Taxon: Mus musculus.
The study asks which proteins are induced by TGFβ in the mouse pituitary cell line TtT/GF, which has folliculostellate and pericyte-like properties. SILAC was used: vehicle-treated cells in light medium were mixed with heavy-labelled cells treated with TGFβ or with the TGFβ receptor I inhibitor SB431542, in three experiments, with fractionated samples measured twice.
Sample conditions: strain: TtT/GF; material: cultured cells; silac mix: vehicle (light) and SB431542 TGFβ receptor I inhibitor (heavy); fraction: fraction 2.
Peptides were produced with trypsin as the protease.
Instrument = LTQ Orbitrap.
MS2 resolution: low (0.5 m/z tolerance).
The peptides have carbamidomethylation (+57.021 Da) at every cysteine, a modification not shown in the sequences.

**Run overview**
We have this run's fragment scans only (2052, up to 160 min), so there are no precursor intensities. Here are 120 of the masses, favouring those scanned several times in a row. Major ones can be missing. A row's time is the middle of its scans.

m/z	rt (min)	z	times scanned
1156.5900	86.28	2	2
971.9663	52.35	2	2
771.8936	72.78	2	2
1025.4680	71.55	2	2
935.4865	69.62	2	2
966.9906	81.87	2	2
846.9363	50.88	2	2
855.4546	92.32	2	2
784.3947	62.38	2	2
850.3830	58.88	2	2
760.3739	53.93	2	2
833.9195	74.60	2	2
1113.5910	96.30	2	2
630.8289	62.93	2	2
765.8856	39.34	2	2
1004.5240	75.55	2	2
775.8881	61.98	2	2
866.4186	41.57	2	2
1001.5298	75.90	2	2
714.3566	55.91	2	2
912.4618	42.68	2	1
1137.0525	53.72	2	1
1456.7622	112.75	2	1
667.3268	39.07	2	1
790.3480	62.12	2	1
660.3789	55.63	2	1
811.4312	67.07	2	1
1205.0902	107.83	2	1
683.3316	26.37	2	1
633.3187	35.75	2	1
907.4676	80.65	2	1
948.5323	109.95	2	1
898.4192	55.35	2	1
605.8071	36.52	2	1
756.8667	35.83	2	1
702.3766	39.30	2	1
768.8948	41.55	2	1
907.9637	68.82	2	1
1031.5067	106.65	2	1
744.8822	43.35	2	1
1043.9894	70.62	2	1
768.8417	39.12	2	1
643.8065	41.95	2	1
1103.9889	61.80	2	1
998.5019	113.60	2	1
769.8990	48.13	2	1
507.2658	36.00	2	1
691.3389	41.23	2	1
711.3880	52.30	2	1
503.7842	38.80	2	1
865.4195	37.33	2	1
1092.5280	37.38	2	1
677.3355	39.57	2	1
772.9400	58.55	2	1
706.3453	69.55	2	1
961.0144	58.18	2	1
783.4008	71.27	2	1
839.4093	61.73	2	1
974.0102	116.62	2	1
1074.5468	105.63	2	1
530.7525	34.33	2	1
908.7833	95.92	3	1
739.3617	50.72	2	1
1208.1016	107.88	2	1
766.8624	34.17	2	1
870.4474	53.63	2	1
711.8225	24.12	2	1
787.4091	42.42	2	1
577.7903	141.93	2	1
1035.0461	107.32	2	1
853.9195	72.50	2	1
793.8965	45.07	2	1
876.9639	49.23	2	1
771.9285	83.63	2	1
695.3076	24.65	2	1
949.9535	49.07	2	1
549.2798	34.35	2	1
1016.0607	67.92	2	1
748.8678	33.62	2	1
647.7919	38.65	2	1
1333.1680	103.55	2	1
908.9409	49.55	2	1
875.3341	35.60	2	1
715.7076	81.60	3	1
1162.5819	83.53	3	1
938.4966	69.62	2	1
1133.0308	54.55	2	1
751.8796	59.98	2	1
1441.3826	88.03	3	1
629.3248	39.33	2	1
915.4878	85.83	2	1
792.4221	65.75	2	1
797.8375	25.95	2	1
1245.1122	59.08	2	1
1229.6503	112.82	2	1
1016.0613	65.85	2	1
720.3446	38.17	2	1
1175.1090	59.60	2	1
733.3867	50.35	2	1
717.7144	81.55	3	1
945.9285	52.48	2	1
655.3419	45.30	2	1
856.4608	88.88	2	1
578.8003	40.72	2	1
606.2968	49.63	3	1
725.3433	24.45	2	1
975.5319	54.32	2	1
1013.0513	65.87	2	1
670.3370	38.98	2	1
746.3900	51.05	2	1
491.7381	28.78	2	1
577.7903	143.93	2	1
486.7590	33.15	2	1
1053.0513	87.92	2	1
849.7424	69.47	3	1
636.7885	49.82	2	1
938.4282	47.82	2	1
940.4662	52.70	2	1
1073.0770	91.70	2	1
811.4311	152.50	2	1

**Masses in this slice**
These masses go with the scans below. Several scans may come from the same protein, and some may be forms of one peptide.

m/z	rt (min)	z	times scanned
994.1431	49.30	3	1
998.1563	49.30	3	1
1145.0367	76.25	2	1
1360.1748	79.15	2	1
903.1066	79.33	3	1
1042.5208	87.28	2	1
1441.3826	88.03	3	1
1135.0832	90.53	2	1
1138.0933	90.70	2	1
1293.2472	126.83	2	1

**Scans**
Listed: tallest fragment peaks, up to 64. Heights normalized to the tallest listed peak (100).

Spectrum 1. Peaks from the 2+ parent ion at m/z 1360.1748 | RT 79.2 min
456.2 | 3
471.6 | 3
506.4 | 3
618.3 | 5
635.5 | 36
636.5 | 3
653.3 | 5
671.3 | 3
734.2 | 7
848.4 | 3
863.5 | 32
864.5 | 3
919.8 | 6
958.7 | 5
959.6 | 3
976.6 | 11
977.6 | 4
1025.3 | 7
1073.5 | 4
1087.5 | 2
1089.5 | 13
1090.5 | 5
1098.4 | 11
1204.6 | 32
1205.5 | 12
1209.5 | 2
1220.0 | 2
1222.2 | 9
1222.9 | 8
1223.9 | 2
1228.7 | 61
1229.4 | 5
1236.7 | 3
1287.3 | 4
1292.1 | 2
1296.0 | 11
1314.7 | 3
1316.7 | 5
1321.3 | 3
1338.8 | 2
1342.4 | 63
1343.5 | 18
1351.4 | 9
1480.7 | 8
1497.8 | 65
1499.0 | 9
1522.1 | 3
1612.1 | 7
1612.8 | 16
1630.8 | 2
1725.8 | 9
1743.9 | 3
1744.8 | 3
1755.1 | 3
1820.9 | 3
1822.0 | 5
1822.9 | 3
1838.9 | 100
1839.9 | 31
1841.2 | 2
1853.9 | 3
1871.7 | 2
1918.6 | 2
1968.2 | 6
Peak labels: y5 = 635.5, y7 +NV = 848.4, y8 +Q = 976.6, y10 +FI = 1236.7, y12 +CT = 1497.8, y13 +D = 1612.8, y15 +PE = 1838.9, y17^2+ +PI = 1025.3, y18^2+ +F = 1098.4, y20^2+ +PY = 1228.7, y21^2+ +K(+6) = 1296.0, b5 = 671.3, b13 = 1630.8, b14 +I = 1743.9, y5-17 = 618.3, y8-18 = 958.7, y12-17 = 1480.7, y15-18 = 1820.9, y15-17 = 1822.0, b4-18 = 506.4, b5-18 = 653.3, b7-18 = 863.5, b10-18 = 1204.6, b14-18 = 1725.8, b15-18 = 1853.9, y9 or b9-18 = 1089.5, p-18^2+ = 1351.4, y5 iso1 = 636.5, y8 iso1 = 977.6, b10-18 iso1 = 1205.5, y12 iso1 = 1499.0, b14 iso1 = 1744.8, y15-17 iso1 = 1822.9, y15 iso1 = 1839.9
Plausible peptides:
#1 EK(+6)PYFPIPEDCTFIQNVPLEDR(+6) - 99%
Source protein: Heterogeneous nuclear ribonucleoprotein U (Hnrnpu, Q8VEK3)

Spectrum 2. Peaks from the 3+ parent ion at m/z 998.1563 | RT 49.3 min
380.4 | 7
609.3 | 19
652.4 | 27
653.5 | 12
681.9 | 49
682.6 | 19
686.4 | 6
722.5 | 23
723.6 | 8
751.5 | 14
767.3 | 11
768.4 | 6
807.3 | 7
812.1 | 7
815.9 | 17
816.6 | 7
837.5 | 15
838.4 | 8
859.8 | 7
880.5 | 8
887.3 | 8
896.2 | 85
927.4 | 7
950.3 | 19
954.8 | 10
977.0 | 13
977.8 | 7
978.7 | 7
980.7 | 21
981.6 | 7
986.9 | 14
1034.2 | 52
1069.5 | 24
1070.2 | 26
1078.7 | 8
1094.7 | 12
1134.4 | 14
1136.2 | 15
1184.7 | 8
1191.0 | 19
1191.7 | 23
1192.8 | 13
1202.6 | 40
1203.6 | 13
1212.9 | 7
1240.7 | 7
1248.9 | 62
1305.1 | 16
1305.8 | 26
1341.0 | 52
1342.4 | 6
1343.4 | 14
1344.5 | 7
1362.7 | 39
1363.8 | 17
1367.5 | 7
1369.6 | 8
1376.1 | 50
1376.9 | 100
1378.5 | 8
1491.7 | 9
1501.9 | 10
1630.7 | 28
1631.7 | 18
Peak labels: y4 = 380.4, y7 +GGD = 609.3, y8 +L = 722.5, y9 +D = 837.5, y12 +GSL = 1094.7, y15 +PGN = 1362.7, y15^2+ = 681.9, y16 +E = 1491.7, y17^2+ +M = 812.1, y19^2+ +PA = 896.2, y20^2+ +R(+6) = 977.0, y22^2+ +GG = 1034.2, y24^2+ +EA = 1134.4, y25^2+ +N = 1191.0, y26^2+ +D = 1248.9, y27^2+ +L = 1305.1, y28^2+ +A = 1341.0, y29^2+ +A = 1376.1, b12 = 1202.6, b15 +PAM = 1501.9, b15^2+ = 751.5, b16 +E = 1630.7, b16^2+ = 815.9, b20^2+ = 978.7, b22^2+ +SL = 1078.7, b23^2+ +D = 1136.2, b29^2+ = 1378.5, b12-18 = 1184.7, b19^2+ or y10 = 950.3, y23^2+ or b22-18^2+ = 1069.5, y8 iso1 = 723.6, b12 iso1 = 1203.6, y15 iso1 = 1363.8, b16 iso1 = 1631.7
Plausible peptides:
#1 LQAALDNEAGGR(+6)PAMEPGNGSLDLGGDAAGR(+6) - 99%
Source protein: Heterogeneous nuclear ribonucleoprotein U (Hnrnpu, Q8VEK3)

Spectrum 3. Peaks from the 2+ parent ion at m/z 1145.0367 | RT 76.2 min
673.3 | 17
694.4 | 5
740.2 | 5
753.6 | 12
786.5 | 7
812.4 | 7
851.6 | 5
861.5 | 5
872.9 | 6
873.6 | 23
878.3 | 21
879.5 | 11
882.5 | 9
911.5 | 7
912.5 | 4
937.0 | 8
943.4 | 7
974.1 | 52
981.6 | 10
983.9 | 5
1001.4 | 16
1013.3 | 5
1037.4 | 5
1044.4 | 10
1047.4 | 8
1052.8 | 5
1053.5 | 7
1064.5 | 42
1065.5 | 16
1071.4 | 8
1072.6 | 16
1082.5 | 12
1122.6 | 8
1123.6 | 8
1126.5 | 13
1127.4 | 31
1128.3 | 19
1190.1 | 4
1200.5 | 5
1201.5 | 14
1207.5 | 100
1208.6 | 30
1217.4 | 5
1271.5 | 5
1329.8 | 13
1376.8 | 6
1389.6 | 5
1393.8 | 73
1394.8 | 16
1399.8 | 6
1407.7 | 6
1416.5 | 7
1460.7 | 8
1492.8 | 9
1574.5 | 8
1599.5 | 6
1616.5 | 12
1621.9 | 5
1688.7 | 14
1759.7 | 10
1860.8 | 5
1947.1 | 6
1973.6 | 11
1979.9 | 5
Peak labels: y5 = 673.3, y6 +I = 786.5, y7 +S = 873.6, y8 +Q = 1001.4, y9 +A = 1072.6, y10 +E = 1201.5, y11 +Q = 1329.8, y12 +M = 1460.7, y13 +N = 1574.5, y14 +N = 1688.7, y15 +A = 1759.7, y16^2+ +L = 937.0, b10 = 1217.4, b12 +AQ = 1416.5, b14 +SI = 1616.5, b16 +DE = 1860.8, b17 +I = 1973.6, b7-17 = 812.4, b8-17 = 943.4, b9-17 = 1071.4, b10-17 = 1200.5, b11-17 = 1271.5, b14-17 = 1599.5
Plausible peptides:
#1 TWELANNMQEAQSIDEIYK(+6) - 90%
Source protein: COP9 signalosome complex subunit 5 (Cops5, O35864)

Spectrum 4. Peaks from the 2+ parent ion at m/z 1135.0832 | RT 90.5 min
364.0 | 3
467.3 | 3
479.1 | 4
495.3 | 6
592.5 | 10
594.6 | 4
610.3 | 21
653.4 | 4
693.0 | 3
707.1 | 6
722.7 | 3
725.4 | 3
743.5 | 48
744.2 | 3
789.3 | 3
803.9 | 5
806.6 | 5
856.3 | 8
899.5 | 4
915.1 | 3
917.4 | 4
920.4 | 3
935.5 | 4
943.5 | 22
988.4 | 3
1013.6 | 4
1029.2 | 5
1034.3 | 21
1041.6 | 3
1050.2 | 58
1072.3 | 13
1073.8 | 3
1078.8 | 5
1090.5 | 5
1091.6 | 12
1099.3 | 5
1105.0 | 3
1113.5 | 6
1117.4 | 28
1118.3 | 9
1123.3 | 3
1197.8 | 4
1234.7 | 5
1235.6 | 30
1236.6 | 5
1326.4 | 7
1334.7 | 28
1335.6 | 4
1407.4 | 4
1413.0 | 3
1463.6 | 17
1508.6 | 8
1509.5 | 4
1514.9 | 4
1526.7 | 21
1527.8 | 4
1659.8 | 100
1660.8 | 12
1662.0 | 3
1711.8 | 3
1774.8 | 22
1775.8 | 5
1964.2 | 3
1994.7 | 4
Peak labels: y6 = 743.5, y7 +L = 856.3, y8 +S = 943.5, y9 +E = 1072.3, y10 +Y = 1235.6, y11 +V = 1334.7, y12 +E = 1463.6, y14 +PV = 1659.8, y15 +D = 1774.8, y19^2+ = 1050.2, b6 = 495.3, b7 +D = 610.3, b8 +P = 707.1, b9 +V = 806.6, b11 +EV = 1034.3, b12 +Y = 1197.8, b13 +E = 1326.4, b15 +SL = 1526.7, b19 = 1994.7, y6-18 = 725.4, b5-18 = 364.0, b10-18 = 917.4, b15-18 = 1508.6, a6 = 467.3, y10 iso1 = 1236.6, y11 iso1 = 1335.6, b15-18 iso1 = 1509.5, b15 iso1 = 1527.8, y14 iso1 = 1660.8, y15 iso1 = 1775.8
Plausible peptides:
#1 LGPGGLDPVEVYESLPEELQK - 99%
Source protein: Hsp90 co-chaperone Cdc37 (Cdc37, Q61081)

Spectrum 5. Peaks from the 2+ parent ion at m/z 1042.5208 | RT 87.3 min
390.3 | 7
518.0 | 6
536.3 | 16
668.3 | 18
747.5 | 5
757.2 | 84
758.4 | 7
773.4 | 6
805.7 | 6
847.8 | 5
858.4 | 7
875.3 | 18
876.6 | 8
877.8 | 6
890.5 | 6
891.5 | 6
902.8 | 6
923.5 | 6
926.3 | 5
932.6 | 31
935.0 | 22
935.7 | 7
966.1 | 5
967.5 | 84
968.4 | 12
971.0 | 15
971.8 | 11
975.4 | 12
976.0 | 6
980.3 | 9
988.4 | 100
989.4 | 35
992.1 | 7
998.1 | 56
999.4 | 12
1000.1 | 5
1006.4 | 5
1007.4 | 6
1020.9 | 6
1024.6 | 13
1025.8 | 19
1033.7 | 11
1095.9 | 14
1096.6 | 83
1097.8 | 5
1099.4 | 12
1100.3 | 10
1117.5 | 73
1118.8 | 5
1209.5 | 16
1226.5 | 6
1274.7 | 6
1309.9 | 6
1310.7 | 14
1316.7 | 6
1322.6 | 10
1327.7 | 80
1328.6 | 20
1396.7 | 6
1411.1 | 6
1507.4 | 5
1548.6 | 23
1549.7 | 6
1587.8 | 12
Peak labels: y6 = 757.2, y8 +PI = 967.5, y9 +E = 1096.6, y10 +L = 1209.5, y11 +L = 1322.6, y13 +PE = 1548.6, y16^2+ +GK(+6)E = 935.0, y17^2+ +N = 992.1, b5 = 536.3, b8 +PEL = 875.3, b9 +L = 988.4, b10 +E = 1117.5, b12 +PI = 1327.7, b14 +PY = 1587.8, b16^2+ +EF = 932.6, b17^2+ +M = 998.1, b8-17 = 858.4, b10-18 = 1099.4, b12-17 = 1310.7, a13 = 1396.7, p-18^2+ = 1033.7, y6 iso1 = 758.4, y8 iso1 = 968.4, b9 iso1 = 989.4, b12 iso1 = 1328.6, y13 iso1 = 1549.7
Plausible peptides:
#1 TNGK(+6)EPELLEPIPYEFMA - 99%
Source protein: Large ribosomal subunit protein eL21 (Rpl21, O09167)

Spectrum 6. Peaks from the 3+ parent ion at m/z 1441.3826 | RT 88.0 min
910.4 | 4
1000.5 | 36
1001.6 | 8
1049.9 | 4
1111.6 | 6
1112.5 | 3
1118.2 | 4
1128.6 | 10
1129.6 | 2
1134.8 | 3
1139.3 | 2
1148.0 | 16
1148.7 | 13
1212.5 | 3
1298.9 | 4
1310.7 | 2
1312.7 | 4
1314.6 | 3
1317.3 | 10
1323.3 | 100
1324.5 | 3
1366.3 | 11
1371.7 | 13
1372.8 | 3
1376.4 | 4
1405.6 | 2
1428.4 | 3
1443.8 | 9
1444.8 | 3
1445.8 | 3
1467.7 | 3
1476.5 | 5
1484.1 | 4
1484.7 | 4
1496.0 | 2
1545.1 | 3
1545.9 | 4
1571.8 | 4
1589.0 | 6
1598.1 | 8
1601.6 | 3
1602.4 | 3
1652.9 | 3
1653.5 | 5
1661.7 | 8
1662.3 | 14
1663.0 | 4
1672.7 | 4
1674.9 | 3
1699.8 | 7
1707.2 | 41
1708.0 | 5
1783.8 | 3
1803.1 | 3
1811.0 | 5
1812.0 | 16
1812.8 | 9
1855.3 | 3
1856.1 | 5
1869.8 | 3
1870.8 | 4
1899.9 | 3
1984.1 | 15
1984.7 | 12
Peak labels: y10 = 1000.5, y11 +Q = 1128.6, y13 +GW = 1371.7, y15 +EA = 1571.8, y16 +Q = 1699.8, y22^2+ = 1148.0, y32^2+ = 1707.2, y34^2+ +PI = 1812.0, y37^2+ +PCS = 1984.1, y37^3+ = 1323.3, y38^3+ +E = 1366.3, b8 = 910.4, b25^2+ = 1376.4, b27^2+ +EA = 1476.5, y11-17 = 1111.6, y37-18^3+ or y37-17^3+ = 1317.3, y10 iso1 = 1001.6, y11-17 iso1 = 1112.5, y11 iso1 = 1129.6, y13 iso1 = 1372.8
Plausible peptides:
#1 LLEPCSPIPILTDAHELQPQAEGIQEAGWQPEAGTEALGR - 90%
Source protein: Nestin (Nes, Q6P5H2)

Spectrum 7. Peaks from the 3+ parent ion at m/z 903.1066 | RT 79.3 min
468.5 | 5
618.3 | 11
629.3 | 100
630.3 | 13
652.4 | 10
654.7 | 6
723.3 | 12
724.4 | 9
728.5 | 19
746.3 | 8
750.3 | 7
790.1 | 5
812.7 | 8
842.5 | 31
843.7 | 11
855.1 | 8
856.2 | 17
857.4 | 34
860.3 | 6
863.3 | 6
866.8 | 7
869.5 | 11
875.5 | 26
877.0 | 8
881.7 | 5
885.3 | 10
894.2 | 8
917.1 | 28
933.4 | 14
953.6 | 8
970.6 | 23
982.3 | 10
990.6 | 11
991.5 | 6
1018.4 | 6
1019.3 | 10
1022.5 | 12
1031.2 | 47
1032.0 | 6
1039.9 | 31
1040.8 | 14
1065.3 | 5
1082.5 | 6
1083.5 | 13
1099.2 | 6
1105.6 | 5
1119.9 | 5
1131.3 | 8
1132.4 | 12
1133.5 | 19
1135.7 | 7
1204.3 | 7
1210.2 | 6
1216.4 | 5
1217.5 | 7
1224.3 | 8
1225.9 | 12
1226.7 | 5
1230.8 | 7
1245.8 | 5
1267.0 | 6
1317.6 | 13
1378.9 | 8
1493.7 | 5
Peak labels: y5 = 629.3, y6 +V = 728.5, y7 +N = 842.5, y8 +Q = 970.6, y10 +FI = 1230.8, y12^2+ +CT = 746.3, y15^2+ +PED = 917.1, y17^2+ +PI = 1022.5, y20^2+ +PYF = 1225.9, b7 = 875.5, b13^2+ = 812.7, b14^2+ +I = 869.5, b15^2+ +Q = 933.4, b16^2+ +N = 990.6, b17^2+ +V = 1039.9, y8-17 = 953.6, b7-18 = 857.4, b17-18^2+ = 1031.2, y9 or b9-18 = 1083.5, y5 iso1 = 630.3, y7 iso1 = 843.7
Plausible peptides:
#1 EKPYFPIPEDCTFIQNVPLEDR - 99%
Source protein: Heterogeneous nuclear ribonucleoprotein U (Hnrnpu, Q8VEK3)

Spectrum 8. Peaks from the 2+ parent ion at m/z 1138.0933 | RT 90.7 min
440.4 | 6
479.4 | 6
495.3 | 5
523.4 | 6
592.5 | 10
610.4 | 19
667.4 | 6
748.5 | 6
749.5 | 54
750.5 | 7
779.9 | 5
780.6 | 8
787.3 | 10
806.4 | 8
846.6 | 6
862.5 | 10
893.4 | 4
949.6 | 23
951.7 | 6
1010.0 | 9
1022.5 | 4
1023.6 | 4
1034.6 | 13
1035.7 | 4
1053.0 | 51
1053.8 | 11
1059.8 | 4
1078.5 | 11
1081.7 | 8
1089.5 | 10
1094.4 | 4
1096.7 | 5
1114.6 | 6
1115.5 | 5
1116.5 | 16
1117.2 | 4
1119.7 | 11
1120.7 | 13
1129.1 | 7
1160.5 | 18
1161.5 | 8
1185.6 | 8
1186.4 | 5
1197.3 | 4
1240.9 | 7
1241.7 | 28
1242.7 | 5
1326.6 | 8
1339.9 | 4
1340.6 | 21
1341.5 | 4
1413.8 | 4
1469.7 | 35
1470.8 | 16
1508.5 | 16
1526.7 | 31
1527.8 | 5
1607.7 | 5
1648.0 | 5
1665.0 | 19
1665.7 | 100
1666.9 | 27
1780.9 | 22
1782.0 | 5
Against scan 4, this peptide measures about 6.02 Da heavier. The peaks in common include scan 4's b6, b7, b9, b11, b13 and b15. Moved by the same mass: scan 4's y6 to 749.5, y7 to 862.5, y8 to 949.6, y9 to 1078.5, y10 to 1241.7.
Peak labels: y4 = 523.4, y6 +PE = 749.5, y7 +L = 862.5, y8 +S = 949.6, y9 +E = 1078.5, y10 +Y = 1241.7, y11 +V = 1340.6, y12 +E = 1469.7, y14 +PV = 1665.7, y15 +D = 1780.9, y19^2+ = 1053.0, y20^2+ +G = 1081.7, b6 = 495.3, b7 +D = 610.4, b9 +PV = 806.4, b11 +EV = 1034.6, b13 +YE = 1326.6, b14 +S = 1413.8, b15 +L = 1526.7, y14-18 = 1648.0, b7-18 = 592.5, p-18^2+ = 1129.1, y6 iso1 = 750.5, b11 iso1 = 1035.7, y10 iso1 = 1242.7, y11 iso1 = 1341.5, y12 iso1 = 1470.8, b15 iso1 = 1527.8, y14 iso1 = 1666.9, y15 iso1 = 1782.0
Plausible peptides:
#1 LGPGGLDPVEVYESLPEELQK(+6) - 99%
Source protein: Hsp90 co-chaperone Cdc37 (Cdc37, Q61081)

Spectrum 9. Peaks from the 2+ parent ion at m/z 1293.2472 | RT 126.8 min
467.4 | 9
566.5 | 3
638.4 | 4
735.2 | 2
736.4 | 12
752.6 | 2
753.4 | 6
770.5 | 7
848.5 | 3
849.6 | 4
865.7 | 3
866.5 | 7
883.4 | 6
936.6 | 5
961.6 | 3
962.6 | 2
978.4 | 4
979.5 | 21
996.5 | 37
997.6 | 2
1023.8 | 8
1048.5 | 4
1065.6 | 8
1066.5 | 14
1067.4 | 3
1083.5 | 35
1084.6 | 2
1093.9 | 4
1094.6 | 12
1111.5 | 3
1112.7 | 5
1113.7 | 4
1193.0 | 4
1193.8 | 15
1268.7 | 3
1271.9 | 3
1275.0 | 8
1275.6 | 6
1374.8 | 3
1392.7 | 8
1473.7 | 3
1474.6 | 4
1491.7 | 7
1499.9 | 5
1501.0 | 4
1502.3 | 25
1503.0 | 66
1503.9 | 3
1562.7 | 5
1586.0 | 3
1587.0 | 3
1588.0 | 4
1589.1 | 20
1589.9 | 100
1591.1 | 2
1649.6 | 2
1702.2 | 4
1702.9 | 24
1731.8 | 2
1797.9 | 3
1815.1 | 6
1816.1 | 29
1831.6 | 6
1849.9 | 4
Peak labels: y5 = 467.4, y6 +V = 566.5, y8 +GL = 736.4, y9 +L = 849.6, y10 +S = 936.6, y11 +S = 1023.8, y12 +A = 1094.6, y13 +V = 1193.8, y16 +PLV = 1503.0, y17 +S = 1589.9, y18 +L = 1702.9, y19 +L = 1816.1, b7 = 770.5, b8 +L = 883.4, b9 +L = 996.5, b10 +S = 1083.5, b13 +PLV = 1392.7, b14 +V = 1491.7, b15 +A = 1562.7, b18 +SSL = 1849.9, b7-17 = 753.4, b8-17 = 866.5, b9-18 = 978.4, b9-17 = 979.5, b10-18 = 1065.6, b10-17 = 1066.5, b12-18 = 1275.6, b13-18 = 1374.8, b14-18 = 1473.7, b14-17 = 1474.6, b9 iso1 = 997.6, b10-17 iso1 = 1067.4, b10 iso1 = 1084.6, y16 iso1 = 1503.9
Plausible peptides:
#1 DQAVENILLSPLVVASSLGLVSLGGK(+6) - 90%
Source protein: Serpin H1 (Serpinh1, P19324)

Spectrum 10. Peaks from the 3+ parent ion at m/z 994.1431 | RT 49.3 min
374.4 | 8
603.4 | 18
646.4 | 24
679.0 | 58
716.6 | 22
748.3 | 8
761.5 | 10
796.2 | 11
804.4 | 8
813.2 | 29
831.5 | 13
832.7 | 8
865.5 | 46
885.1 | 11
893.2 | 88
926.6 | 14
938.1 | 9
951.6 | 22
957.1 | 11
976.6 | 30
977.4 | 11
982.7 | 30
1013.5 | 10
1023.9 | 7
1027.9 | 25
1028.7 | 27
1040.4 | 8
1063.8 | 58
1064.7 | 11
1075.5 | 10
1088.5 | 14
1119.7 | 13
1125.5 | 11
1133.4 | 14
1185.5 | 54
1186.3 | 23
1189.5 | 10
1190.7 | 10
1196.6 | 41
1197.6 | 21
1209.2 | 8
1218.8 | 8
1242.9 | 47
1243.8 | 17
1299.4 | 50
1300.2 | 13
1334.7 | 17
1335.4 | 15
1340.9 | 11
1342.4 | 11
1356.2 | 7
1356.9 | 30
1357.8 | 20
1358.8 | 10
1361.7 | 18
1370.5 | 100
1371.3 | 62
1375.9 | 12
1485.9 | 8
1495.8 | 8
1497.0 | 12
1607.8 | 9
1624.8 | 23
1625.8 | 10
Relative to scan 2, this peptide measures about 12.04 Da lighter. Moved by the same mass, divided by the ion's charge: that scan's y22^2+ to 1027.9, y26^2+ to 1242.9, y27^2+ to 1299.4, y28^2+ to 1334.7, y29^2+ to 1370.5.
Peak labels: y4 = 374.4, y7 +GGD = 603.4, y8 +L = 716.6, y9 +D = 831.5, y12 +GSL = 1088.5, y15 +PGN = 1356.9, y15^2+ = 679.0, y16 +E = 1485.9, y19^2+ +PAM = 893.2, y22^2+ +GGR = 1027.9, y23^2+ +A = 1063.8, y25^2+ +NE = 1185.5, y26^2+ +D = 1242.9, y27^2+ +L = 1299.4, y28^2+ +A = 1334.7, y29^2+ +A = 1370.5, b9 = 926.6, b12 +GGR = 1196.6, b15 +PAM = 1495.8, b15^2+ = 748.3, b16 +E = 1624.8, b16^2+ = 813.2, b22^2+ = 1075.5, b23^2+ +D = 1133.4, b19-18^2+ = 938.1, b25-18^2+ = 1209.2, y9 iso1 = 832.7, b12 iso1 = 1197.6, y15 iso1 = 1357.8, b16 iso1 = 1625.8
Plausible peptides:
#1 LQAALDNEAGGRPAMEPGNGSLDLGGDAAGR - 99%
Source protein: Heterogeneous nuclear ribonucleoprotein U (Hnrnpu, Q8VEK3)

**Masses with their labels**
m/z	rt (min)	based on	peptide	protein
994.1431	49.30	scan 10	LQAALDNEAGGRPAMEPGNGSLDLGGDAAGR	Hnrnpu
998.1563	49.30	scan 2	LQAALDNEAGGR(+6)PAMEPGNGSLDLGGDAAGR(+6)	Hnrnpu
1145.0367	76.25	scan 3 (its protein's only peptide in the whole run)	TWELANNMQEAQSIDEIYK(+6)	Cops5 (rests on one peptide)
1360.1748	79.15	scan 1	EK(+6)PYFPIPEDCTFIQNVPLEDR(+6)	Hnrnpu
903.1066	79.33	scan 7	EKPYFPIPEDCTFIQNVPLEDR	Hnrnpu
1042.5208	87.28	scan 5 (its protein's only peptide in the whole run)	TNGK(+6)EPELLEPIPYEFMA	Rpl21 (rests on one peptide)
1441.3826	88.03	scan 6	LLEPCSPIPILTDAHELQPQAEGIQEAGWQPEAGTEALGR	Nes
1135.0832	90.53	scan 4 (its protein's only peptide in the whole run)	LGPGGLDPVEVYESLPEELQK	Cdc37 (rests on one peptide)
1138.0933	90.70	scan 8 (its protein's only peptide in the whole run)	LGPGGLDPVEVYESLPEELQK(+6)	Cdc37 (rests on one peptide)
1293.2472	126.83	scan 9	DQAVENILLSPLVVASSLGLVSLGGK(+6)	Serpinh1

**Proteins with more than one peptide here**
- Scans 1, 2, 7 and 10: 2 peptides of Heterogeneous nuclear ribonucleoprotein U (Hnrnpu, Q8VEK3). These scans cover residues 38-68 and 439-460 of its 800 residues.